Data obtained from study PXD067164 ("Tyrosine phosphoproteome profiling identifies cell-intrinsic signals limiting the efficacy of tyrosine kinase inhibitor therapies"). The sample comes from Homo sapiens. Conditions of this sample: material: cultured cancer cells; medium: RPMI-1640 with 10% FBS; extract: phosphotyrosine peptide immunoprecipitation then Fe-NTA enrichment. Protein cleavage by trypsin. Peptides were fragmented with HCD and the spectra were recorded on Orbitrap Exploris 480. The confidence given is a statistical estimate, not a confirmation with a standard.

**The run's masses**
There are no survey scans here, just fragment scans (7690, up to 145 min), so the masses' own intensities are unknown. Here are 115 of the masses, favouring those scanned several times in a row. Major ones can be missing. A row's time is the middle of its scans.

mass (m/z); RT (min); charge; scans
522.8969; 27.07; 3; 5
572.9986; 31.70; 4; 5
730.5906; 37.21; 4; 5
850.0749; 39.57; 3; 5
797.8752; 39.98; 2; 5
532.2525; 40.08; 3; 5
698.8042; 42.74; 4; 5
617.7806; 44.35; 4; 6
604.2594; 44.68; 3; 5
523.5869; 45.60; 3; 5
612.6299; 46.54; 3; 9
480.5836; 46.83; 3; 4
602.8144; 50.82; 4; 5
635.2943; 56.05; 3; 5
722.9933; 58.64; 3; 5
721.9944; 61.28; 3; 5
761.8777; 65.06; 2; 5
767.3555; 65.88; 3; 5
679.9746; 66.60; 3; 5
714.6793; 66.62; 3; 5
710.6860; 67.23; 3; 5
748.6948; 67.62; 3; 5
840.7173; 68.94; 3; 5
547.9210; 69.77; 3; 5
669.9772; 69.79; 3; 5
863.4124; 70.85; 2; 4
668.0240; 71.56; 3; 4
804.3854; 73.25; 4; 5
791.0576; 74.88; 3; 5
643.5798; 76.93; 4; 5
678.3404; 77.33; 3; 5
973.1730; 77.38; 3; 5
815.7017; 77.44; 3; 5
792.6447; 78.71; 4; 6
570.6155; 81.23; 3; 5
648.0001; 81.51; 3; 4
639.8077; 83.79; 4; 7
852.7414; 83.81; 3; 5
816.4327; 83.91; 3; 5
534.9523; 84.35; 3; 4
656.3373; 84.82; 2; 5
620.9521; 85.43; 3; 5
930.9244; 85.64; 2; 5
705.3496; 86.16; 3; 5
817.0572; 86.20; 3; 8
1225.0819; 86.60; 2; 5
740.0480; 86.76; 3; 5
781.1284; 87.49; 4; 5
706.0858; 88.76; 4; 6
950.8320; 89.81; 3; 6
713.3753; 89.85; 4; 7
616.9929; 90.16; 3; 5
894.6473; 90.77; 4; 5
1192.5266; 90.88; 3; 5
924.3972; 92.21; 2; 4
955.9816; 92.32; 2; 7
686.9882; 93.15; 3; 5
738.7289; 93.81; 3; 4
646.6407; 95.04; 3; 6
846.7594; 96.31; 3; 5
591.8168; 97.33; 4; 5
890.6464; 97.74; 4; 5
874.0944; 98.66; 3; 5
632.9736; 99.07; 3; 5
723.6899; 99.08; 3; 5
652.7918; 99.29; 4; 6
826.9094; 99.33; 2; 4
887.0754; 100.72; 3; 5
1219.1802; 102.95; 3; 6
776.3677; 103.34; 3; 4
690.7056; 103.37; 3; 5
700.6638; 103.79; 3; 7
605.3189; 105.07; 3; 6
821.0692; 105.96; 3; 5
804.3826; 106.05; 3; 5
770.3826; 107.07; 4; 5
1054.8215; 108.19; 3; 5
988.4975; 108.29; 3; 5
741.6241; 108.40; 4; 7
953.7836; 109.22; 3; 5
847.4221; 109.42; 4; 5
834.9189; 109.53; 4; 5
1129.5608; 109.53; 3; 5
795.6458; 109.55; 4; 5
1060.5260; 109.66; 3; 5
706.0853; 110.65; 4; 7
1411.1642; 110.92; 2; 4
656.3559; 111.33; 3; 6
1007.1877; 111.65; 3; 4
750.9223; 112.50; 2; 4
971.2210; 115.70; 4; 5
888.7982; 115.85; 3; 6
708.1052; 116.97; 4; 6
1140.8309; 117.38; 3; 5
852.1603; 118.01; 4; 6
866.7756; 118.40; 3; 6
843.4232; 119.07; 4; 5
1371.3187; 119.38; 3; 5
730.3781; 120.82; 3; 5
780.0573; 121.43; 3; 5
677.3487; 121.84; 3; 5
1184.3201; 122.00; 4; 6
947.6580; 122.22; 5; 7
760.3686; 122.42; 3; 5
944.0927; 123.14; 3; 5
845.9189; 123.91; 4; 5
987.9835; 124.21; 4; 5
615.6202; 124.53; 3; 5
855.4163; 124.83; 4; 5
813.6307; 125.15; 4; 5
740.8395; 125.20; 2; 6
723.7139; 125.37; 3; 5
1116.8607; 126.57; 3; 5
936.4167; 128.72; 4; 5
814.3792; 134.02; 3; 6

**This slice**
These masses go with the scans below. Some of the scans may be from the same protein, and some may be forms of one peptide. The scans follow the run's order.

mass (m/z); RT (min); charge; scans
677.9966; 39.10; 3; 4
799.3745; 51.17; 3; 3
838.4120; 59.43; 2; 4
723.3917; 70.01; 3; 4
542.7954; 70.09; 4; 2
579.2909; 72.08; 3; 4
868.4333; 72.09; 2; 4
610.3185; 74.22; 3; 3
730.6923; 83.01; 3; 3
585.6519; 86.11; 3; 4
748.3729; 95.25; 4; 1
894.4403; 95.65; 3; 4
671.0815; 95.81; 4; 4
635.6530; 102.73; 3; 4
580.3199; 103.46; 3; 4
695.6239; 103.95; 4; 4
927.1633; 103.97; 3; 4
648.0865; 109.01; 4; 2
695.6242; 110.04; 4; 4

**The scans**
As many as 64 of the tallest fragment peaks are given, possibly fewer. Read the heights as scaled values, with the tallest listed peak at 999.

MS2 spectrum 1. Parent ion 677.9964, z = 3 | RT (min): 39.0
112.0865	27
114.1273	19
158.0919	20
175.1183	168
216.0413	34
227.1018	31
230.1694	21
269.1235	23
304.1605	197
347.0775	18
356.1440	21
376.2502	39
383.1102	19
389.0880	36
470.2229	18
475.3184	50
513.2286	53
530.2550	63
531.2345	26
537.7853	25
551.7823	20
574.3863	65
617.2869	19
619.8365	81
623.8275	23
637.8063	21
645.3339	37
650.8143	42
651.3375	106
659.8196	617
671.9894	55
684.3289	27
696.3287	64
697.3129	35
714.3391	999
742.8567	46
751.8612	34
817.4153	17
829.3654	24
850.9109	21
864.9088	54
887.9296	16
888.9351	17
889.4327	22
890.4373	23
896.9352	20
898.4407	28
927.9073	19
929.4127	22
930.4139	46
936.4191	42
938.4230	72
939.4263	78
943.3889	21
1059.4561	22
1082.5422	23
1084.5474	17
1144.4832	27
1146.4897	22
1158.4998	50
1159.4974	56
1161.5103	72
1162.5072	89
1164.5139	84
Putative IDs:
1. (+304.21)-AVVY(+79.97)RETDPSPEER: 99%
What each peak is:
m/z 714.3391: y6
m/z 659.8196: b8++
m/z 304.1605: y2
m/z 175.1183: y1
m/z 574.3863: b3
m/z 696.3287: y6-H2O
m/z 530.2550: y4
m/z 671.9894: parent-H2O+++
m/z 864.9088: b12++
m/z 513.2286: y4-NH3
m/z 475.3184: b2
m/z 742.8567: b10-H2O++
m/z 930.4139: y8
m/z 650.8143: b8-H2O++
m/z 376.2502: b1
m/z 645.3339: parent-H3PO4+++
m/z 697.3129: y6-NH3
m/z 216.0413: imm Y(ph)
m/z 751.8612: b10++
m/z 227.1018: int(PE)
m/z 112.0865: imm R-NH3
m/z 829.3654: y7
m/z 1059.4561: y9
m/z 356.1440: int(PEE)
m/z 158.0919: y1-NH3
m/z 551.7823: b6++
m/z 617.2869: y5
m/z 1084.5474: b6-H2O
m/z 817.4153: b4

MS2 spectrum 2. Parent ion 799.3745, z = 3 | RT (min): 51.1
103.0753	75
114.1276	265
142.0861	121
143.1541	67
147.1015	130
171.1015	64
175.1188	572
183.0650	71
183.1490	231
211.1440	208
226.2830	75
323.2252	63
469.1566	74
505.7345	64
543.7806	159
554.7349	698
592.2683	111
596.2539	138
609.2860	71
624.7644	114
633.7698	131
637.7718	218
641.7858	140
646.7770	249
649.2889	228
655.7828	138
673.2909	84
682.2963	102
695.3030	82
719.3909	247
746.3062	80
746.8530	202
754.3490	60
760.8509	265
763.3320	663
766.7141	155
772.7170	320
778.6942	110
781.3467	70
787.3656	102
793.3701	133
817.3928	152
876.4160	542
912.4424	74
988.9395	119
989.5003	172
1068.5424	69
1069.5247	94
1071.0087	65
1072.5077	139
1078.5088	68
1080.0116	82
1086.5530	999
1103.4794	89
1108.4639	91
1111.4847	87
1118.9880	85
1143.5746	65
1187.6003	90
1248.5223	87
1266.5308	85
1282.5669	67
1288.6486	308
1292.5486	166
Putative IDs:
1. (+304.21)-DRY(+79.97)SSDTTPLLNGSSQDR: 99%
What each peak is:
m/z 1086.5530: y10
m/z 554.7349: b6++
m/z 763.3320: y7
m/z 175.1188: y1
m/z 876.4160: y8
m/z 1288.6486: y12
m/z 760.8509: b10++
m/z 646.7770: b8-H2O++
m/z 183.1490: int(PL-CO)
m/z 649.2889: y6
m/z 211.1440: int(PL)
m/z 989.5003: y9
m/z 1292.5486: b8-H2O
m/z 543.7806: y10++
m/z 766.7141: parent-H3PO4+++
m/z 817.3928: b11++
m/z 655.7828: b8++
m/z 596.2539: b7-H2O++
m/z 793.3701: parent-H2O+++
m/z 988.9395: y17++
m/z 592.2683: y5
m/z 1069.5247: y10-NH3
m/z 1108.4639: b6
m/z 1187.6003: y11
m/z 695.3030: b9-H2O++
m/z 746.3062: y7-NH3
m/z 1068.5424: y10-H2O

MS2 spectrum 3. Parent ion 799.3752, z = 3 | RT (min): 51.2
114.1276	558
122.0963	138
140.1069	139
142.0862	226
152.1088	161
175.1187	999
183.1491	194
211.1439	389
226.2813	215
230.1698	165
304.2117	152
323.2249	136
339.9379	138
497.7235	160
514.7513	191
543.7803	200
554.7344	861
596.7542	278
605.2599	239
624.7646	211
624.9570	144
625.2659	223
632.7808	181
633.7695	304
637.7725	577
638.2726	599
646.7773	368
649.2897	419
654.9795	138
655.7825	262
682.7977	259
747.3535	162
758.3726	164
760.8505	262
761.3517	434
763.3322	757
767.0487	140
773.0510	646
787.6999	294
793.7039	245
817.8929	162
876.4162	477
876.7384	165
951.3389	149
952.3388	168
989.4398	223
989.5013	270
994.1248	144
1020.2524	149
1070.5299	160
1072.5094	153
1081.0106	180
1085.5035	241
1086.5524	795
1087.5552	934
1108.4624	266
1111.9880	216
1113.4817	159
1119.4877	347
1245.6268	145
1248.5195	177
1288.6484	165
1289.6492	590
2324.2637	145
The same precursor as scan 2 and at about the same time. Shared peaks include scan 2's y1, y6, y7, y8, y9, y10, y10++ and y12.
Putative IDs:
1. (+304.21)-DRY(+79.97)SSDTTPLLNGSSQDR: 90%
What each peak is:
m/z 175.1187: y1
m/z 1087.5552: y10 M+1
m/z 554.7344: b6++
m/z 1086.5524: y10
m/z 763.3322: y7
m/z 876.4162: y8
m/z 761.3517: b10++ M+1
m/z 649.2897: y6
m/z 646.7773: b8-H2O++
m/z 989.5013: y9
m/z 1108.4624: b6
m/z 760.8505: b10++
m/z 655.7825: b8++
m/z 793.7039: parent-NH3+++
m/z 605.2599: b7++
m/z 543.7803: y10++
m/z 1288.6484: y12

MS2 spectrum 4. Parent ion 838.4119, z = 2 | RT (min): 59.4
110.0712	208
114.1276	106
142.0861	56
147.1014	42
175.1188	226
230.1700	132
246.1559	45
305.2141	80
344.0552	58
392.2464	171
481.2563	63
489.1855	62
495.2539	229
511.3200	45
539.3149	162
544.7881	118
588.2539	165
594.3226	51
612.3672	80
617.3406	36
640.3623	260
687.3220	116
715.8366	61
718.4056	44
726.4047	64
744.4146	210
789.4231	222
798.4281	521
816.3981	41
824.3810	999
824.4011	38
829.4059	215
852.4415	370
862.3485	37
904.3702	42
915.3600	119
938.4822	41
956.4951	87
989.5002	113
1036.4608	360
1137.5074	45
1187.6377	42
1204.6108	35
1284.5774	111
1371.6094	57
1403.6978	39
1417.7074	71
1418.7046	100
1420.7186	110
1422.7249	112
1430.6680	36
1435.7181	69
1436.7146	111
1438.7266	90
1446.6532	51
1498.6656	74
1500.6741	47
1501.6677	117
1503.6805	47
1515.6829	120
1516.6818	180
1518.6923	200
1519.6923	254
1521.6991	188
Putative IDs:
1. (+304.21)-SFTPDHVVY(+79.97)AR: 99%
What each peak is:
m/z 824.3810: y6
m/z 852.4415: b5
m/z 1036.4608: y8
m/z 640.3623: b3
m/z 495.2539: b6++
m/z 175.1188: y1
m/z 789.4231: parent-H3PO4++
m/z 829.4059: parent-H2O++
m/z 110.0712: imm H
m/z 392.2464: b1
m/z 588.2539: y4
m/z 539.3149: b2
m/z 544.7881: b7++
m/z 687.3220: y5
m/z 989.5002: b6
m/z 1284.5774: y10
m/z 612.3672: a3
m/z 305.2141: whole tag
m/z 489.1855: y3
m/z 715.8366: b9++
m/z 594.3226: b8++
m/z 511.3200: a2
m/z 1137.5074: y9
m/z 246.1559: y2
m/z 1187.6377: b8
m/z 1430.6680: b9

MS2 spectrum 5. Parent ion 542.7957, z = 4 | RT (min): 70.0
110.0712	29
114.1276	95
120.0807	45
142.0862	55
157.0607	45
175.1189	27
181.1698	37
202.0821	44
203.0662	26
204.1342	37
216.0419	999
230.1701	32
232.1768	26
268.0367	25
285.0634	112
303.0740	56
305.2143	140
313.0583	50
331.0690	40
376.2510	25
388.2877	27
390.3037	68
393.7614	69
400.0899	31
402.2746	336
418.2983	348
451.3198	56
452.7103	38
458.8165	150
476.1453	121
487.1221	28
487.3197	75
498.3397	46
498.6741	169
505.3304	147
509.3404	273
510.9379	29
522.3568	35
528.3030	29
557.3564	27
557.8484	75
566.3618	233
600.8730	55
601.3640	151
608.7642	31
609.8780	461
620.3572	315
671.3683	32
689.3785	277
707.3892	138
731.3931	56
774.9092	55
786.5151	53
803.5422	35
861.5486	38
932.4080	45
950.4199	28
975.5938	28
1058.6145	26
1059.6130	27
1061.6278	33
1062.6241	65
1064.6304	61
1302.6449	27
Putative IDs:
1. (+304.21)-LSDSY(+79.97)SNTLPVRK(+304.21): 98%
What each peak is:
m/z 216.0419: imm Y(ph)
m/z 609.8780: y8++
m/z 418.2983: b1
m/z 402.2746: y4++
m/z 620.3572: b3
m/z 689.3785: b4-H2O
m/z 509.3404: y6++
m/z 566.3618: y7++
m/z 601.3640: y8-NH3++
m/z 458.8165: y5++
m/z 505.3304: b2
m/z 305.2143: whole tag
m/z 707.3892: b4
m/z 487.3197: b2-H2O
m/z 557.8484: y7-NH3++
m/z 393.7614: y4-NH3++
m/z 390.3037: a1
m/z 731.3931: y9++
m/z 451.3198: y1
m/z 303.0740: int(SY(+79.97)-CO)
m/z 774.9092: y10++
m/z 600.8730: y8-H2O++
m/z 786.5151: y4-NH3
m/z 313.0583: int(SY(+79.97)-H2O)
m/z 932.4080: b5-H2O
m/z 202.0821: int(SN)
m/z 331.0690: int(SY(+79.97))
m/z 803.5422: y4
m/z 950.4199: b5
m/z 557.3564: y7-H2O++
m/z 203.0662: int(SD)

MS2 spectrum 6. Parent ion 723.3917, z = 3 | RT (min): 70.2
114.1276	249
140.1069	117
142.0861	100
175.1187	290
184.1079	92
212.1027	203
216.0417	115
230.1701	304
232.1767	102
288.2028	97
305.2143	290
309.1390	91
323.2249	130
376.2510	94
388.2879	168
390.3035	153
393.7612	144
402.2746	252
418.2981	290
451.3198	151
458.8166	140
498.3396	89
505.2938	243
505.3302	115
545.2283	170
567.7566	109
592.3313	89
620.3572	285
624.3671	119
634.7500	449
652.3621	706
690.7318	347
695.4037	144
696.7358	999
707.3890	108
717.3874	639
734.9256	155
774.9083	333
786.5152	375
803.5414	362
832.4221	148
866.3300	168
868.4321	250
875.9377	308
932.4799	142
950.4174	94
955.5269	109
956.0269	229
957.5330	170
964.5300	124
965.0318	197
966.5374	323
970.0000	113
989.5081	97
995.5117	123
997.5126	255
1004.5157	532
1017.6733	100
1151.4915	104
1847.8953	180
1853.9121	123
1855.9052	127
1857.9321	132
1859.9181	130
The same neutral mass as scan 5, in a different charge state and at about the same time. Recurring here: that scan's b3, b4, b5, y1, y4, y4++, y5++ and y10++.
Putative IDs:
1. (+304.21)-LSDSY(+79.97)SNTLPVRK(+304.21): 99%
What each peak is:
m/z 717.3874: parent-H2O+++
m/z 786.5152: y4-NH3
m/z 803.5414: y4
m/z 690.7318: parent-H3PO4+++
m/z 774.9083: y10++
m/z 875.9377: y12++
m/z 305.2143: whole tag
m/z 418.2981: b1
m/z 620.3572: b3
m/z 402.2746: y4++
m/z 390.3035: a1
m/z 451.3198: y1
m/z 832.4221: y11++
m/z 393.7612: y4-NH3++
m/z 458.8166: y5++
m/z 216.0417: imm Y(ph)
m/z 505.3302: b2
m/z 707.3890: b4
m/z 1151.4915: b7
m/z 1017.6733: y6
m/z 950.4174: b5

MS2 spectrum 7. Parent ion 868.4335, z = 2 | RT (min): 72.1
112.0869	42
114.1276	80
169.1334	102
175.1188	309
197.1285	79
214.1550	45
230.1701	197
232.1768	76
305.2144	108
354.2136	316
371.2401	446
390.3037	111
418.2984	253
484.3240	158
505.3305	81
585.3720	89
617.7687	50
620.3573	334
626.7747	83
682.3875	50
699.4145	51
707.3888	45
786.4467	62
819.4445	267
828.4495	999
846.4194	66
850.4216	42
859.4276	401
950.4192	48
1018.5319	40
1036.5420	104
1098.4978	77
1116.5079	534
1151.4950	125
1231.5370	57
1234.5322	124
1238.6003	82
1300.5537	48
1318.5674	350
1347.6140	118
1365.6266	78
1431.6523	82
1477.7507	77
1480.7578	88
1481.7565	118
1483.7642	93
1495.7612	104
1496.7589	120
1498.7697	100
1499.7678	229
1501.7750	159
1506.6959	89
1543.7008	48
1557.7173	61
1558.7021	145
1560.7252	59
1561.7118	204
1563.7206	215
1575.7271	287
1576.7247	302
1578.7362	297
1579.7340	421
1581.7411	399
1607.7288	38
Compared with scan 6, this peptide measures about 432.30 Da lighter. Shared peaks include that scan's b1, b2, b3, b4, b5 and b7. Shifted by that mass: that scan's y4 to 371.2401 (y3 here), y6 to 585.3720 (y5 here).
Putative IDs:
1. (+304.21)-LSDSY(+79.97)SNTLPVR: 99%
What each peak is:
m/z 1116.5079: y9
m/z 371.2401: y3
m/z 859.4276: parent-H2O++
m/z 1318.5674: y11
m/z 620.3573: b3
m/z 354.2136: y3-NH3
m/z 175.1188: y1
m/z 819.4445: parent-H3PO4++
m/z 418.2984: b1
m/z 484.3240: y4
m/z 1151.4950: b7
m/z 1234.5322: b8-H2O
m/z 1347.6140: b9-H2O
m/z 390.3037: a1
m/z 305.2144: whole tag
m/z 169.1334: int(PV-CO)
m/z 585.3720: y5
m/z 505.3305: b2
m/z 197.1285: int(PV)
m/z 1365.6266: b9
m/z 1098.4978: y9-H2O
m/z 786.4467: y7
m/z 1231.5370: y10
m/z 699.4145: y6
m/z 682.3875: y6-NH3
m/z 1300.5537: y11-H2O
m/z 950.4192: b5
m/z 707.3888: b4
m/z 112.0869: imm R-NH3

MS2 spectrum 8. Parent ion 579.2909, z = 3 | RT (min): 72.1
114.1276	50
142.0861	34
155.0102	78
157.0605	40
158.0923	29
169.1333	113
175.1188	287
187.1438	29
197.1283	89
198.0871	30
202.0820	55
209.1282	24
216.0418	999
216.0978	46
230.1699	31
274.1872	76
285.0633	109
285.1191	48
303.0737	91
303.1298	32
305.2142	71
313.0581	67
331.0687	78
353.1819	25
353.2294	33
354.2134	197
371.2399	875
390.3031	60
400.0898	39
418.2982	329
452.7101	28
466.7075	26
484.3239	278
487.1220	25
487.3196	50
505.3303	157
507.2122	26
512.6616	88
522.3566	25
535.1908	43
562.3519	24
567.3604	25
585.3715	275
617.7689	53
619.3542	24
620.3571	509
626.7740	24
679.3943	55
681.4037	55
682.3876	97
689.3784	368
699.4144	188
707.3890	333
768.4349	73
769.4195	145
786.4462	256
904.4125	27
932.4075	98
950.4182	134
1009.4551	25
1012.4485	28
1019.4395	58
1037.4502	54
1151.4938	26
The same neutral mass as scan 7, at another charge and at about the same time. Recurring here: that scan's b5, b7, y1, y3, y4, y5, y6 and y7.
Putative IDs:
1. (+304.21)-LSDSY(+79.97)SNTLPVR: 99%
What each peak is:
m/z 216.0418: imm Y(ph)
m/z 371.2399: y3
m/z 620.3571: b3
m/z 689.3784: b4-H2O
m/z 707.3890: b4
m/z 418.2982: b1
m/z 175.1188: y1
m/z 484.3239: y4
m/z 585.3715: y5
m/z 786.4462: y7
m/z 354.2134: y3-NH3
m/z 699.4144: y6
m/z 505.3303: b2
m/z 769.4195: y7-NH3
m/z 950.4182: b5
m/z 169.1333: int(PV-CO)
m/z 932.4075: b5-H2O
m/z 682.3876: y6-NH3
m/z 303.0737: int(SY(+79.97)-CO)
m/z 197.1283: int(PV)
m/z 331.0687: int(SY(+79.97))
m/z 274.1872: y2
m/z 768.4349: y7-H2O
m/z 305.2142: whole tag
m/z 313.0581: int(SY(+79.97)-H2O)
m/z 390.3031: a1
m/z 1019.4395: b6-H2O
m/z 679.3943: a4
m/z 202.0820: int(SN)
m/z 681.4037: y6-H2O
m/z 1037.4502: b6
m/z 487.3196: b2-H2O
m/z 285.1191: int(SNT-H2O)
m/z 216.0978: int(NT)
m/z 353.2294: y3-H2O
m/z 303.1298: int(SNT)
m/z 198.0871: int(NT-H2O)
m/z 158.0923: y1-NH3
m/z 1012.4485: y8-NH3
m/z 1151.4938: b7
m/z 1009.4551: a6
m/z 567.3604: y5-H2O

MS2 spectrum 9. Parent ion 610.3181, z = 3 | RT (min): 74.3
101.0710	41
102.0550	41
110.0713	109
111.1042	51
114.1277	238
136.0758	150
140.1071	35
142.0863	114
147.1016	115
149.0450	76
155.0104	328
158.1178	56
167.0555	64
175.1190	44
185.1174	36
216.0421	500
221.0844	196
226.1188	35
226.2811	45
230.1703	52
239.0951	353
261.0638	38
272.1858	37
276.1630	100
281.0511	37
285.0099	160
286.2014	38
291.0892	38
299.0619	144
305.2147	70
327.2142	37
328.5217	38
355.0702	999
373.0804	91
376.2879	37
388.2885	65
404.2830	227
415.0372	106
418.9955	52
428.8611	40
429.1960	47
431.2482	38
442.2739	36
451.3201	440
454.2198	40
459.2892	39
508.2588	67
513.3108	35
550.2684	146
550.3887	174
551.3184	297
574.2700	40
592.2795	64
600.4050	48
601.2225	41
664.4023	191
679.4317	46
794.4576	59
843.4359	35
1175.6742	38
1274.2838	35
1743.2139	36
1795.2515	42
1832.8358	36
Putative IDs:
1. (+304.21)-VM(+15.99)IY(+79.97)QDEVK(+304.21): 99%
What each peak is:
m/z 216.0421: imm Y(ph)
m/z 451.3201: y1
m/z 551.3184: b2
m/z 404.2830: b1
m/z 664.4023: b3
m/z 550.3887: y2
m/z 136.0758: imm Y
m/z 305.2147: whole tag
m/z 794.4576: y4
m/z 600.4050: b3-CH4SO
m/z 679.4317: y3
m/z 101.0710: imm Q
m/z 102.0550: imm E
m/z 574.2700: y6-H2O++
m/z 376.2879: a1
m/z 843.4359: b4-CH4SO

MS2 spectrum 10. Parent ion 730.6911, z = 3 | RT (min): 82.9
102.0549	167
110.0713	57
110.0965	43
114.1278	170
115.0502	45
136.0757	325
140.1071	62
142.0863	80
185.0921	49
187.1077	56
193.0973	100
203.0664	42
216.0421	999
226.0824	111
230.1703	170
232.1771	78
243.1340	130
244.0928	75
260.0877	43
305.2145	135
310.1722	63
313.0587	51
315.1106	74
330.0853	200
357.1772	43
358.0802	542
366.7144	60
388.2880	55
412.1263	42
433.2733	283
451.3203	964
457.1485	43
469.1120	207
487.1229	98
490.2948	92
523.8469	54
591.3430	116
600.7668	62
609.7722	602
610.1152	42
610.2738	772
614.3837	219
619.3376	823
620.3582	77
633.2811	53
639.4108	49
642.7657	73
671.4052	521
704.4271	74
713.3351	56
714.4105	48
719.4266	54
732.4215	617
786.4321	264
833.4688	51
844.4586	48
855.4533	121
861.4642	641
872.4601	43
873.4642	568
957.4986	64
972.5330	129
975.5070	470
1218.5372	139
Putative IDs:
1. (+304.21)-QGELENY(+79.97)VSDGYK(+304.21): 99%
What each peak is:
m/z 216.0421: imm Y(ph)
m/z 451.3203: y1
m/z 619.3376: b3
m/z 861.4642: b5
m/z 732.4215: b4
m/z 873.4642: y5
m/z 358.0802: int(NY(+79.97))
m/z 671.4052: y3
m/z 975.5070: b6
m/z 136.0757: imm Y
m/z 433.2733: b1
m/z 786.4321: y4
m/z 614.3837: y2
m/z 469.1120: int(ENY(+79.97)-H2O)
m/z 330.0853: int(NY(+79.97)-CO)
m/z 102.0549: imm E
m/z 1218.5372: b7
m/z 305.2145: whole tag
m/z 243.1340: int(EL)
m/z 972.5330: y6
m/z 855.4533: y5-H2O
m/z 591.3430: a3
m/z 226.0824: int(EN-H2O)
m/z 487.1229: int(ENY(+79.97))
m/z 490.2948: b2
m/z 244.0928: int(EN)
m/z 704.4271: a4
m/z 957.4986: b6-H2O
m/z 187.1077: int(VS)
m/z 833.4688: a5
m/z 714.4105: b4-H2O
m/z 260.0877: int(SDG)
m/z 457.1485: int(NY(+79.97)V)
m/z 357.1772: int(LEN)
m/z 203.0664: int(SD)

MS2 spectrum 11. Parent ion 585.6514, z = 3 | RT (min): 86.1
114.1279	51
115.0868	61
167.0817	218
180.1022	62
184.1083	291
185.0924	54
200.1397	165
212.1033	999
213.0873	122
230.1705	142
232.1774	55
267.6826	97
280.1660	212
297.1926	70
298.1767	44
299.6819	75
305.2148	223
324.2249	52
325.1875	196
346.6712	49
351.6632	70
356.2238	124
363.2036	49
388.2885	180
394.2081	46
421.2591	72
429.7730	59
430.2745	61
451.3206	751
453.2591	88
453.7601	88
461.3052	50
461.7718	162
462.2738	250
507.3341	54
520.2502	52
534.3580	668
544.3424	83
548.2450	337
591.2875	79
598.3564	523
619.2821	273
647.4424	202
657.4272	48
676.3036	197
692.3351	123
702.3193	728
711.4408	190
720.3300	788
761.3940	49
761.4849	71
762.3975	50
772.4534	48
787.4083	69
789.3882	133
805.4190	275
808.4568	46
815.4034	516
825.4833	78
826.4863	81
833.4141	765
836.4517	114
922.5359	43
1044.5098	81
Putative IDs:
1. (+304.21)-Y(+79.97)ATLPNIM(+15.99)K(+304.21): 99%
What each peak is:
m/z 212.1033: int(PN)
m/z 720.3300: b3
m/z 833.4141: b4
m/z 451.3206: y1
m/z 702.3193: b3-H2O
m/z 534.3580: y2-CH4SO
m/z 598.3564: y2
m/z 815.4034: b4-H2O
m/z 548.2450: b1
m/z 184.1083: int(PN-CO)
m/z 805.4190: a4
m/z 619.2821: b2
m/z 305.2148: whole tag
m/z 647.4424: y3-CH4SO
m/z 325.1875: int(LPN)
m/z 711.4408: y3
m/z 461.7718: y5++
m/z 356.2238: y3++
m/z 692.3351: a3
m/z 267.6826: y2-CH4SO++
m/z 453.7601: y5-NH3++ M+1
m/z 453.2591: y5-NH3++
m/z 1044.5098: b6
m/z 826.4863: y4 M+1
m/z 591.2875: a2
m/z 825.4833: y4
m/z 299.6819: y2++
m/z 761.4849: y4-CH4SO
m/z 430.2745: y5-CH4SO++ M+1
m/z 429.7730: y5-CH4SO++
m/z 324.2249: y3-CH4SO++
m/z 520.2502: a1
m/z 808.4568: y4-NH3
m/z 922.5359: y5

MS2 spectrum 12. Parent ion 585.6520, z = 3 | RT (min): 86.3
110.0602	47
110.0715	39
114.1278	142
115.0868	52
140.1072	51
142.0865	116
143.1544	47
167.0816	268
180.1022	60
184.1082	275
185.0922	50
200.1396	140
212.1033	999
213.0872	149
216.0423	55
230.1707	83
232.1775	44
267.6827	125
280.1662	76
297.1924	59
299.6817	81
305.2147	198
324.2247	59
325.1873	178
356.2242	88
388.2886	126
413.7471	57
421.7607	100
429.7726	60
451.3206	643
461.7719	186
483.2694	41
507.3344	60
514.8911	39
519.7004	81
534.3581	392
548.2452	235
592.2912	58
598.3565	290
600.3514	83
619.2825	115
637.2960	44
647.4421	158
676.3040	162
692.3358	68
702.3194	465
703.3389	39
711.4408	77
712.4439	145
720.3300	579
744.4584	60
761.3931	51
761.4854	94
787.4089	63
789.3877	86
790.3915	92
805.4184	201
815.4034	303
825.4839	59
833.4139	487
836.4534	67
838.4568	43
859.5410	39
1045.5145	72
Same precursor as scan 11 and at about the same time. Shared peaks include that scan's b4, y1, y2, y2++, y3, y3++, y4 and y5++.
Putative IDs:
1. (+304.21)-Y(+79.97)ATLPNIM(+15.99)K(+304.21): 99%
What each peak is:
m/z 451.3206: y1
m/z 720.3300: b3
m/z 833.4139: b4
m/z 702.3194: b3-H2O
m/z 534.3581: y2-CH4SO
m/z 815.4034: b4-H2O
m/z 598.3565: y2
m/z 548.2452: b1
m/z 805.4184: a4
m/z 305.2147: whole tag
m/z 461.7719: y5++
m/z 325.1873: int(LPN)
m/z 647.4421: y3-CH4SO
m/z 267.6827: y2-CH4SO++
m/z 619.2825: b2
m/z 761.4854: y4-CH4SO
m/z 356.2242: y3++
m/z 299.6817: y2++
m/z 711.4408: y3
m/z 692.3358: a3
m/z 429.7726: y5-CH4SO++
m/z 324.2247: y3-CH4SO++
m/z 825.4839: y4
m/z 216.0423: imm Y(ph)

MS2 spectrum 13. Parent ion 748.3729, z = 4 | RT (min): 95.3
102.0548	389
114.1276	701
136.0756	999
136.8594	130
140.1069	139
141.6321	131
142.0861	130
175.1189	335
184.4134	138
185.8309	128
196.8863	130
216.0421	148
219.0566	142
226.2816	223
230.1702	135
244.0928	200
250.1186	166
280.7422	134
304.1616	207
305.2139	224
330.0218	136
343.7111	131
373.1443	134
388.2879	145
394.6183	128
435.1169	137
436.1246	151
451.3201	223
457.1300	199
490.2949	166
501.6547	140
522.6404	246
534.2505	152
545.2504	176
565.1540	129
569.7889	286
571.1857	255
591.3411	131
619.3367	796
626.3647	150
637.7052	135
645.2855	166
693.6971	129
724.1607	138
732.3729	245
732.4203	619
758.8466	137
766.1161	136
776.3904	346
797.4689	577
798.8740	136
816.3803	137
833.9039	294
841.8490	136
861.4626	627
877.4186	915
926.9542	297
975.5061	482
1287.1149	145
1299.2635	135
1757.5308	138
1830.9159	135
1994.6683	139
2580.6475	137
Compared with scan 10, this peptide measures about 800.41 Da heavier. Shared peaks include scan 10's b2, b3, b4, b5 and b6.
Putative IDs:
1. (+304.21)-QGELENYVSDGY(+79.97)K(+304.21)TALTEER: 99%
What each peak is:
m/z 136.0756: imm Y
m/z 877.4186: y12++
m/z 619.3367: b3
m/z 861.4626: b5
m/z 732.4203: b4
m/z 975.5061: b6
m/z 102.0548: imm E
m/z 776.3904: y10++
m/z 175.1189: y1
m/z 926.9542: y13++
m/z 833.9039: y11++
m/z 305.2139: whole tag
m/z 304.1616: y2
m/z 244.0928: int(EN)
m/z 490.2949: b2
m/z 534.2505: y4
m/z 626.3647: y8++
m/z 216.0421: imm Y(ph)
m/z 591.3411: a3

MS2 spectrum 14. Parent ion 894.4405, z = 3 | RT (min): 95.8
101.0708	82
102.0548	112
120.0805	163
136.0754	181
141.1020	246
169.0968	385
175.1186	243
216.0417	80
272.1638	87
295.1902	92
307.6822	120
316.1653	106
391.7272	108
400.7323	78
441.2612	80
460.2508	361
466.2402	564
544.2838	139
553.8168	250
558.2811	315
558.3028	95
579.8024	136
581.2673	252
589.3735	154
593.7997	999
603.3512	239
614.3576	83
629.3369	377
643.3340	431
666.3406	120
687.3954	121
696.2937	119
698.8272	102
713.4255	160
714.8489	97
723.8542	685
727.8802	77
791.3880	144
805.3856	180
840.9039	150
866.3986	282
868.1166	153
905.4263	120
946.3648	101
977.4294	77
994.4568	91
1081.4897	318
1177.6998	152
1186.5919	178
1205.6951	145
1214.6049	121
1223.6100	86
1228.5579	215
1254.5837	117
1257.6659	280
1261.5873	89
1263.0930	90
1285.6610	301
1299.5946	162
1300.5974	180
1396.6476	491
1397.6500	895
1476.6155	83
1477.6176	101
Putative IDs:
1. (+304.21)-QRPY(+79.97)SVAVPAFSQGLDDYGAR: 99%
What each peak is:
m/z 593.7997: b7++
m/z 466.2402: y4
m/z 1396.6476: y13
m/z 643.3340: b8++
m/z 169.0968: int(PA)
m/z 1081.4897: y10
m/z 558.2811: b6++
m/z 1285.6610: b8
m/z 866.3986: y8
m/z 1257.6659: a8
m/z 581.2673: y5
m/z 141.1020: int(PA-CO)
m/z 175.1186: y1
m/z 1228.5579: y11
m/z 136.0754: imm Y
m/z 1300.5974: y12 M+1
m/z 1186.5919: b7
m/z 120.0805: imm F
m/z 1299.5946: y12
m/z 589.3735: b2
m/z 696.2937: y6
m/z 316.1653: int(PAF)
m/z 698.8272: y13++
m/z 295.1902: b2++
m/z 994.4568: y9
m/z 101.0708: imm Q
m/z 216.0417: imm Y(ph)
m/z 977.4294: y9-NH3

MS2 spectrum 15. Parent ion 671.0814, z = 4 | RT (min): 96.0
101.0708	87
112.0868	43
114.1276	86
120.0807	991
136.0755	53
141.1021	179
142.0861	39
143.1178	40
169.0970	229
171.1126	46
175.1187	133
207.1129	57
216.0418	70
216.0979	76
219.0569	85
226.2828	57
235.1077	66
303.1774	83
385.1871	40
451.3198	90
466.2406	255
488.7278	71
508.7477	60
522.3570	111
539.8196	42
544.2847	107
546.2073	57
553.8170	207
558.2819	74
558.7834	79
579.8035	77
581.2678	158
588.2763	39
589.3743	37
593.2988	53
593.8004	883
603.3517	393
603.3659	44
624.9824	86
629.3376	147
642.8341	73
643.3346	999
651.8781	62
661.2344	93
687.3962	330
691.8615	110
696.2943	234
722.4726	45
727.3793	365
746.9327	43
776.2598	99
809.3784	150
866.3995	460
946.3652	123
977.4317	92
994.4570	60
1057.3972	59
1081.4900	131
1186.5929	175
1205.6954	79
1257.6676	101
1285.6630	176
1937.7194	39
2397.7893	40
Same neutral mass as scan 14, in a different charge state and at about the same time. The peaks in common include that scan's b8++, y1, y4, y5, y6, y8, y9 and y10.
Putative IDs:
1. (+304.21)-QRPY(+79.97)SVAVPAFSQGLDDYGAR: 99%
What each peak is:
m/z 643.3346: b8++
m/z 120.0807: imm F
m/z 593.8004: b7++
m/z 866.3995: y8
m/z 727.3793: b10++
m/z 466.2406: y4
m/z 696.2943: y6
m/z 169.0970: int(PA)
m/z 141.1021: int(PA-CO)
m/z 1285.6630: b8
m/z 1186.5929: b7
m/z 581.2678: y5
m/z 809.3784: y7
m/z 175.1187: y1
m/z 1081.4900: y10
m/z 691.8615: b9++
m/z 1257.6676: a8
m/z 977.4317: y9-NH3
m/z 101.0708: imm Q
m/z 303.1774: y3
m/z 558.7834: b6++ M+1
m/z 216.0979: int(SQ)
m/z 558.2819: b6++
m/z 488.7278: y9-H2O++
m/z 216.0418: imm Y(ph)
m/z 235.1077: int(FS)
m/z 994.4570: y9
m/z 508.7477: b5++
m/z 207.1129: int(FS-CO)
m/z 136.0755: imm Y
m/z 171.1126: int(VA)
m/z 112.0868: imm R-NH3
m/z 143.1178: int(VA-CO)
m/z 588.2763: int(PAFSQG)
m/z 589.3743: b2

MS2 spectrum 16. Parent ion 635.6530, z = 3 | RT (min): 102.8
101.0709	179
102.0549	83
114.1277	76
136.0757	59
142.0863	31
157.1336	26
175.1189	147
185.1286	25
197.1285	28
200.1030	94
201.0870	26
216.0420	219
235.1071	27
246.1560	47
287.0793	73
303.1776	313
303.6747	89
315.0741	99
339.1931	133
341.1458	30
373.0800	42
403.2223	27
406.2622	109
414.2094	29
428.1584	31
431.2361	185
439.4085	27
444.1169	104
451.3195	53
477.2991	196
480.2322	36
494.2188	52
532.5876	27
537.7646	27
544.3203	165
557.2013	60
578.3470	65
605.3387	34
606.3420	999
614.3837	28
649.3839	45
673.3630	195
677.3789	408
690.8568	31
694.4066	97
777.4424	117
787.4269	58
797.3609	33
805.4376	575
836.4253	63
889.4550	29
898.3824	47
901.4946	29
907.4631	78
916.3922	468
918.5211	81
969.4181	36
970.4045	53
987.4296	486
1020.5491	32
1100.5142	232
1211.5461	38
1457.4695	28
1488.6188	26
Putative IDs:
1. (+304.21)-TAEAQLAY(+79.97)ELQGAR: 99%
What each peak is:
m/z 606.3420: b3
m/z 805.4376: b5
m/z 987.4296: y8
m/z 916.3922: y7
m/z 677.3789: b4
m/z 303.1776: y3
m/z 1100.5142: y9
m/z 216.0420: imm Y(ph)
m/z 477.2991: b2
m/z 673.3630: y6
m/z 431.2361: y4
m/z 101.0709: imm Q
m/z 544.3203: y5
m/z 175.1189: y1
m/z 777.4424: a5
m/z 406.2622: b1
m/z 444.1169: int(AY(+79.97)E)
m/z 315.0741: int(AY(+79.97))
m/z 200.1030: int(AQ)
m/z 102.0549: imm E
m/z 918.5211: b6
m/z 287.0793: int(AY(+79.97)-CO)
m/z 578.3470: a3
m/z 557.2013: int(LAY(+79.97)E)
m/z 136.0757: imm Y
m/z 787.4269: b5-H2O
m/z 970.4045: y8-NH3
m/z 494.2188: y8++
m/z 246.1560: y2
m/z 898.3824: y7-H2O
m/z 649.3839: a4
m/z 373.0800: int(Y(+79.97)E)
m/z 1211.5461: y10-NH3
m/z 969.4181: y8-H2O
m/z 428.1584: int(LAY(+79.97))
m/z 414.2094: y4-NH3
m/z 901.4946: b6-NH3
m/z 201.0870: int(AE)
m/z 157.1336: int(LA-CO)
m/z 185.1286: int(LA)

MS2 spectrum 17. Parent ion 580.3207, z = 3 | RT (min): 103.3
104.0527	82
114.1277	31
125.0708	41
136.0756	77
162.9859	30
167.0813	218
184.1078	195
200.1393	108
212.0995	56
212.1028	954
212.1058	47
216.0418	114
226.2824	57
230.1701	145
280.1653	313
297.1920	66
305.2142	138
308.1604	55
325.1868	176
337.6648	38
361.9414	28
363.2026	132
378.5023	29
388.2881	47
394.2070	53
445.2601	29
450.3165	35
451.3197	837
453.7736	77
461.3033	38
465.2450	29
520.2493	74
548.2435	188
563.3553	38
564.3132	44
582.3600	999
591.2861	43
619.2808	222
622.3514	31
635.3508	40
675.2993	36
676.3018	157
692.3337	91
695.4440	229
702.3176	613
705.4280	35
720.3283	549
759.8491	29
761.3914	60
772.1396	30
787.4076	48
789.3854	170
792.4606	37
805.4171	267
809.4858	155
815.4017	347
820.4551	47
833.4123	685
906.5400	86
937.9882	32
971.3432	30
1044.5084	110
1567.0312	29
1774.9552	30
Against scan 11, this peptide measures about 15.99 Da lighter. The peaks in common include scan 11's b1, b2, b3, b4, b6 and y1. Moved by the same mass, divided by the ion's charge: that scan's y2 to 582.3600, y3 to 695.4440, y4 to 809.4858, y5 to 906.5400, y5++ to 453.7736.
Putative IDs:
1. (+304.21)-Y(+79.97)ATLPNIMK(+304.21): 99%
What each peak is:
m/z 582.3600: y2
m/z 212.1028: int(PN)
m/z 451.3197: y1
m/z 833.4123: b4
m/z 702.3176: b3-H2O
m/z 720.3283: b3
m/z 815.4017: b4-H2O
m/z 805.4171: a4
m/z 695.4440: y3
m/z 619.2808: b2
m/z 184.1078: int(PN-CO)
m/z 548.2435: b1
m/z 325.1868: int(LPN)
m/z 809.4858: y4
m/z 305.2142: whole tag
m/z 216.0418: imm Y(ph)
m/z 1044.5084: b6
m/z 692.3337: a3
m/z 906.5400: y5
m/z 104.0527: imm M
m/z 136.0756: imm Y
m/z 453.7736: y5++
m/z 520.2493: a1
m/z 591.2861: a2
m/z 792.4606: y4-NH3
m/z 445.2601: y5-NH3++

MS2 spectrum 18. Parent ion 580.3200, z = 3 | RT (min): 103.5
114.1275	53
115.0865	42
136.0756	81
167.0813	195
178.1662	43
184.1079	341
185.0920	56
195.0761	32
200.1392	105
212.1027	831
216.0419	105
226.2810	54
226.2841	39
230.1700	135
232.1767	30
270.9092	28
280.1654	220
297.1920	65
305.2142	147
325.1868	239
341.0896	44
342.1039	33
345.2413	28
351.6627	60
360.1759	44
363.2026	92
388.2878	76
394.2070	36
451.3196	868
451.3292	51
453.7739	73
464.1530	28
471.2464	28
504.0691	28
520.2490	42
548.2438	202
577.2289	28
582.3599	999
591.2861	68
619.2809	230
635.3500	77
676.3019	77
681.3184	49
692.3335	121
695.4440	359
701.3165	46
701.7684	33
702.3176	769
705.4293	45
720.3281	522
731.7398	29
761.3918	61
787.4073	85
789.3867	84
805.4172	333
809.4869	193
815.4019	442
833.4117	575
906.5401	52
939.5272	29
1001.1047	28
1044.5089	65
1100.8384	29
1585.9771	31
Same precursor as scan 17 and at about the same time. The peaks in common include that scan's b4, b6, y1, y2, y3, y4, y5 and y5++.
Putative IDs:
1. (+304.21)-Y(+79.97)ATLPNIMK(+304.21): 99%
What each peak is:
m/z 582.3599: y2
m/z 451.3196: y1
m/z 212.1027: int(PN)
m/z 702.3176: b3-H2O
m/z 833.4117: b4
m/z 720.3281: b3
m/z 815.4019: b4-H2O
m/z 695.4440: y3
m/z 184.1079: int(PN-CO)
m/z 805.4172: a4
m/z 325.1868: int(LPN)
m/z 619.2809: b2
m/z 548.2438: b1
m/z 809.4869: y4
m/z 305.2142: whole tag
m/z 692.3335: a3
m/z 216.0419: imm Y(ph)
m/z 136.0756: imm Y
m/z 453.7739: y5++
m/z 591.2861: a2
m/z 1044.5089: b6
m/z 906.5401: y5
m/z 520.2490: a1

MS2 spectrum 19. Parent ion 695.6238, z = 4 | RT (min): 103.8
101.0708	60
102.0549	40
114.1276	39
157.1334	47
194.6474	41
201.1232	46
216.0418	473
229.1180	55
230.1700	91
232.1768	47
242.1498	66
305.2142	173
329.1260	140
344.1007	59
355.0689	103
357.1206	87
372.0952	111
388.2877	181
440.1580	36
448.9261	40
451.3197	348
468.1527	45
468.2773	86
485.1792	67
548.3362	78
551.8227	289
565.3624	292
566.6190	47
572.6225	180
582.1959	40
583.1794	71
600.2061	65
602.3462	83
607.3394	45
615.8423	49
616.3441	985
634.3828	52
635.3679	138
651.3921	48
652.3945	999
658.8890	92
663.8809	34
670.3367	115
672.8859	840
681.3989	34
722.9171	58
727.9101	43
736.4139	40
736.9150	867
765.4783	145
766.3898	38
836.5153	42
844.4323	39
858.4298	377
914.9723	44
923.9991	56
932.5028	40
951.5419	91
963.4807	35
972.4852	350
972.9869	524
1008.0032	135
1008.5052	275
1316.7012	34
Putative IDs:
1. (+304.21)-YSDK(+304.21)ELQY(+79.97)IDAISNK(+304.21): 99%
What each peak is:
m/z 652.3945: y3
m/z 616.3441: b5++
m/z 736.9150: b7++
m/z 672.8859: b6++
m/z 972.9869: b10++ M+1
m/z 216.0418: imm Y(ph)
m/z 858.4298: b8++
m/z 972.4852: b10++
m/z 451.3197: y1
m/z 565.3624: y2
m/z 551.8227: b4++
m/z 1008.5052: b11++ M+1
m/z 305.2142: whole tag
m/z 765.4783: y4
m/z 329.1260: int(Y(+79.97)I-CO)
m/z 635.3679: y3-NH3
m/z 1008.0032: b11++
m/z 670.3367: b3
m/z 372.0952: int(QY(+79.97))
m/z 951.5419: y6
m/z 357.1206: int(Y(+79.97)I)
m/z 468.2773: b1
m/z 548.3362: y2-NH3
m/z 485.1792: int(LQY(+79.97))
m/z 242.1498: int(LQ)
m/z 600.2061: int(QY(+79.97)ID)
m/z 101.0708: imm Q
m/z 344.1007: int(QY(+79.97)-CO)
m/z 229.1180: int(ID)
m/z 634.3828: y3-H2O
m/z 201.1232: int(IS)
m/z 607.3394: b5-H2O++
m/z 914.9723: b9++
m/z 727.9101: b7-H2O++
m/z 836.5153: y5
m/z 102.0549: imm E
m/z 766.3898: y10-NH3++
m/z 963.4807: b10-H2O++
m/z 663.8809: b6-H2O++

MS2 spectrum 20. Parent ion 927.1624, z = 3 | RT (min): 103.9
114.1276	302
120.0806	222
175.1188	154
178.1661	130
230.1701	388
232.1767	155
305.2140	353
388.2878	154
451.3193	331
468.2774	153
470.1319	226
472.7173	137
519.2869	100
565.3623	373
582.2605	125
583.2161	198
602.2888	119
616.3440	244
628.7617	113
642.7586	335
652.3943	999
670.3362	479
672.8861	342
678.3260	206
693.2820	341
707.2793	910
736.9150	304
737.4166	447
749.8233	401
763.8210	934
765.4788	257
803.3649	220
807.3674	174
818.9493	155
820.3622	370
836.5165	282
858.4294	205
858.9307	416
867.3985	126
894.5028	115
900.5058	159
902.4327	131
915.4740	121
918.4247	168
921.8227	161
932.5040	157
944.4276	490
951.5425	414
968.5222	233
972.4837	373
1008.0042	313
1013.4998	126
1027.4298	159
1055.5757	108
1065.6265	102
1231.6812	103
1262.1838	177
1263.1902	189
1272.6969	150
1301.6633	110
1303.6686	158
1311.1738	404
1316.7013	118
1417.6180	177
The same neutral mass as scan 19, at another charge and at about the same time. The peaks in common include that scan's b10++, b11++, y1, y2, y3, y4, y5 and y6.
Putative IDs:
1. (+304.21)-YSDK(+304.21)ELQY(+79.97)IDAISNK(+304.21): 99%
What each peak is:
m/z 652.3943: y3
m/z 670.3362: b3
m/z 737.4166: b7++ M+1
m/z 858.9307: b8++ M+1
m/z 951.5425: y6
m/z 972.4837: b10++
m/z 565.3623: y2
m/z 305.2140: whole tag
m/z 672.8861: b6++
m/z 451.3193: y1
m/z 1008.0042: b11++
m/z 736.9150: b7++
m/z 836.5165: y5
m/z 765.4788: y4
m/z 616.3440: b5++
m/z 858.4294: b8++
m/z 468.2774: b1
m/z 894.5028: parent-H3PO4+++
m/z 1055.5757: y12++
m/z 1231.6812: b5

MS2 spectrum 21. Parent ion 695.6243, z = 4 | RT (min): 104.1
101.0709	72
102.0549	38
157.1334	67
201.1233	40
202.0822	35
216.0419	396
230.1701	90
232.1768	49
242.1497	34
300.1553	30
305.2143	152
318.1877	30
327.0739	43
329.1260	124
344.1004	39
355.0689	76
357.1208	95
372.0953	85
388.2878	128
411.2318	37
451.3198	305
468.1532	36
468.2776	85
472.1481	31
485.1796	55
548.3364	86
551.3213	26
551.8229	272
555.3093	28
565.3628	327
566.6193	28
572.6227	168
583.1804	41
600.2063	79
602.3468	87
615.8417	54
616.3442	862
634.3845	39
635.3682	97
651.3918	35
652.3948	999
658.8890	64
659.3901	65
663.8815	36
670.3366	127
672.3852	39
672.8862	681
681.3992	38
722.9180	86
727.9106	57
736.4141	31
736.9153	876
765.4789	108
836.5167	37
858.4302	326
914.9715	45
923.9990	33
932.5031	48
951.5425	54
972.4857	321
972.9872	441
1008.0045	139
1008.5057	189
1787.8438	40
The same precursor as scan 19 and at about the same time. The peaks in common include that scan's b10++, b11++, y1, y2, y3, y4, y5 and y6.
Putative IDs:
1. (+304.21)-YSDK(+304.21)ELQY(+79.97)IDAISNK(+304.21): 99%
What each peak is:
m/z 652.3948: y3
m/z 736.9153: b7++
m/z 616.3442: b5++
m/z 672.8862: b6++
m/z 972.9872: b10++ M+1
m/z 216.0419: imm Y(ph)
m/z 565.3628: y2
m/z 858.4302: b8++
m/z 972.4857: b10++
m/z 451.3198: y1
m/z 551.8229: b4++
m/z 1008.5057: b11++ M+1
m/z 305.2143: whole tag
m/z 1008.0045: b11++
m/z 670.3366: b3
m/z 329.1260: int(Y(+79.97)I-CO)
m/z 765.4789: y4
m/z 635.3682: y3-NH3
m/z 357.1208: int(Y(+79.97)I)
m/z 548.3364: y2-NH3
m/z 372.0953: int(QY(+79.97))
m/z 468.2776: b1
m/z 600.2063: int(QY(+79.97)ID)
m/z 101.0709: imm Q
m/z 727.9106: b7-H2O++
m/z 485.1796: int(LQY(+79.97))
m/z 951.5425: y6
m/z 914.9715: b9++
m/z 201.1233: int(IS)
m/z 634.3845: y3-H2O
m/z 344.1004: int(QY(+79.97)-CO)
m/z 102.0549: imm E
m/z 836.5167: y5
m/z 663.8815: b6-H2O++
m/z 202.0822: int(SN)
m/z 242.1497: int(LQ)
m/z 472.1481: int(Y(+79.97)ID)
m/z 318.1877: y3-NH3++
m/z 300.1553: int(IDA)
m/z 555.3093: b2

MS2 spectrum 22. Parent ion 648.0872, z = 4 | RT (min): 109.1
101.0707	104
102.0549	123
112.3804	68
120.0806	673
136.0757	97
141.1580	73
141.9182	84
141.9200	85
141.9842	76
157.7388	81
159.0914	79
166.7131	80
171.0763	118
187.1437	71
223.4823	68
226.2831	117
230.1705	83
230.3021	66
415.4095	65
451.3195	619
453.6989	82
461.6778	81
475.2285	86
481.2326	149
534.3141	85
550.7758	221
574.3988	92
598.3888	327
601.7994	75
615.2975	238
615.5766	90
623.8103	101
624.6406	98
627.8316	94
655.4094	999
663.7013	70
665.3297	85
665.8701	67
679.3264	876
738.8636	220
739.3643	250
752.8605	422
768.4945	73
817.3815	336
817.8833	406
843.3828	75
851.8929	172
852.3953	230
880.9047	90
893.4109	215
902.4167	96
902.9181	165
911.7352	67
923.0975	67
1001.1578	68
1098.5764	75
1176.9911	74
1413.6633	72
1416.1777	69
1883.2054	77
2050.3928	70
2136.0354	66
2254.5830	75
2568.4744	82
Putative IDs:
1. (+304.21)-IRPGEY(+79.97)EQFESTIGFK(+304.21): 99%
What each peak is:
m/z 655.4094: y3
m/z 679.3264: b8++
m/z 120.0806: imm F
m/z 451.3195: y1
m/z 752.8605: b9++
m/z 817.8833: b10++ M+1
m/z 817.3815: b10++
m/z 598.3888: y2
m/z 615.2975: b7++
m/z 852.3953: b11-H2O++ M+1
m/z 550.7758: b6++
m/z 851.8929: b11-H2O++
m/z 902.9181: b12-H2O++ M+1
m/z 102.0549: imm E
m/z 101.0707: imm Q
m/z 136.0757: imm Y
m/z 902.4167: b12-H2O++
m/z 574.3988: b2
m/z 768.4945: y4

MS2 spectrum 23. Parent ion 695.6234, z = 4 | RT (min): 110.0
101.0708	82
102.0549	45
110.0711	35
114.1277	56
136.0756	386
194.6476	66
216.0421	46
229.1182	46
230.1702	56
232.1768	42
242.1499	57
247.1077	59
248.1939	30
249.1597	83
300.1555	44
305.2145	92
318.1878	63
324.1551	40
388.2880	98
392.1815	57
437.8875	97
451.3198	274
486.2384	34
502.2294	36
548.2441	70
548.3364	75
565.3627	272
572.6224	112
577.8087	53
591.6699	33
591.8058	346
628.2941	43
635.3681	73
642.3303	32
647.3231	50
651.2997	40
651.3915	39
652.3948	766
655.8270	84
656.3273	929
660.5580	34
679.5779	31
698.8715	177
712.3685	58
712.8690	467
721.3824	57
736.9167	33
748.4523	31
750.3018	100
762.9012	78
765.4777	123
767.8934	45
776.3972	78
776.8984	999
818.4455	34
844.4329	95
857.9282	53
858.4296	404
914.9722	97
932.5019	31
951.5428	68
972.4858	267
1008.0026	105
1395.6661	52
Same neutral mass as scan 20, in a different charge state, but 6 min later. A modification may sit on another residue here, which would move the fragments between the two sites. Recurring here: scan 20's b8++, b10++, b11++, y1, y2, y3, y4 and y6.
Putative IDs:
1. (+304.21)-Y(+79.97)SDK(+304.21)ELQYIDAISNK(+304.21): 99%
What each peak is:
m/z 776.8984: b7++
m/z 656.3273: b5++
m/z 652.3948: y3
m/z 712.8690: b6++
m/z 858.4296: b8++
m/z 136.0756: imm Y
m/z 591.8058: b4++
m/z 451.3198: y1
m/z 565.3627: y2
m/z 972.4858: b10++
m/z 765.4777: y4
m/z 1008.0026: b11++
m/z 750.3018: b3
m/z 914.9722: b9++
m/z 305.2145: whole tag
m/z 101.0708: imm Q
m/z 548.3364: y2-NH3
m/z 635.3681: y3-NH3
m/z 548.2441: b1
m/z 951.5428: y6
m/z 318.1878: y3-NH3++
m/z 242.1499: int(LQ)
m/z 392.1815: int(YID)
m/z 647.3231: b5-H2O++
m/z 229.1182: int(ID)
m/z 216.0421: imm Y(ph)
m/z 767.8934: b7-H2O++
m/z 102.0549: imm E
m/z 300.1555: int(IDA)
m/z 748.4523: y4-NH3

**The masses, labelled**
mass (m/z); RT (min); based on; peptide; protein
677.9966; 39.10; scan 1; (+304.21)-AVVY(+79.97)RETDPSPEER; EPB41L1
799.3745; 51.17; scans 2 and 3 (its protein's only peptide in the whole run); (+304.21)-DRY(+79.97)SSDTTPLLNGSSQDR; GOSR1 (rests on one peptide)
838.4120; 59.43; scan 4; (+304.21)-SFTPDHVVY(+79.97)AR; CAVIN1
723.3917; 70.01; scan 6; (+304.21)-LSDSY(+79.97)SNTLPVRK(+304.21); BAIAP2
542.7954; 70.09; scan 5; (+304.21)-LSDSY(+79.97)SNTLPVRK(+304.21); BAIAP2
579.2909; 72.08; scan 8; (+304.21)-LSDSY(+79.97)SNTLPVR; BAIAP2
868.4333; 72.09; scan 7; (+304.21)-LSDSY(+79.97)SNTLPVR; BAIAP2
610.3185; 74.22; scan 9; (+304.21)-VM(+15.99)IY(+79.97)QDEVK(+304.21); CAVIN1
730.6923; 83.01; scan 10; (+304.21)-QGELENY(+79.97)VSDGYK(+304.21); BAIAP2
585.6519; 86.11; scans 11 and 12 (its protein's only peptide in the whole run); (+304.21)-Y(+79.97)ATLPNIM(+15.99)K(+304.21); ETFB (rests on one peptide)
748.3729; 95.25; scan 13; (+304.21)-QGELENYVSDGY(+79.97)K(+304.21)TALTEER; BAIAP2
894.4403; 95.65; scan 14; (+304.21)-QRPY(+79.97)SVAVPAFSQGLDDYGAR; BAIAP2
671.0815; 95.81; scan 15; (+304.21)-QRPY(+79.97)SVAVPAFSQGLDDYGAR; BAIAP2
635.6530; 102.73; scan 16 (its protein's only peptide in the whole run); (+304.21)-TAEAQLAY(+79.97)ELQGAR; FLOT2 (rests on one peptide)
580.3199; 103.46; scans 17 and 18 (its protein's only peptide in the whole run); (+304.21)-Y(+79.97)ATLPNIMK(+304.21); ETFB (rests on one peptide)
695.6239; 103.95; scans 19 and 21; (+304.21)-YSDK(+304.21)ELQY(+79.97)IDAISNK(+304.21); BAIAP2
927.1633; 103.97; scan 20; (+304.21)-YSDK(+304.21)ELQY(+79.97)IDAISNK(+304.21); BAIAP2
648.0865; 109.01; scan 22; (+304.21)-IRPGEY(+79.97)EQFESTIGFK(+304.21); EPB41L1
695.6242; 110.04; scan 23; (+304.21)-Y(+79.97)SDK(+304.21)ELQYIDAISNK(+304.21); BAIAP2

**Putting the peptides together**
- Scans 1 and 22: 2 peptides of Band 4.1-like protein 1 (EPB41L1, Q9H4G0). These scans cover residues 338-353 and 861-874 of its 881 residues.
- Scans 4 and 9: 2 peptides of Caveolae-associated protein 1 (CAVIN1, Q6NZI2). These scans cover residues 153-161 and 300-310 of its 390 residues.
- Scans 5, 6, 7, 8, 10, 13, 14, 15, 19, 20, 21 and 23: 6 peptides of BAR/IMD domain-containing adapter protein 2 (BAIAP2, Q9UQB8). These scans cover residues 157-191, 333-345 and 488-508 of its 552 residues.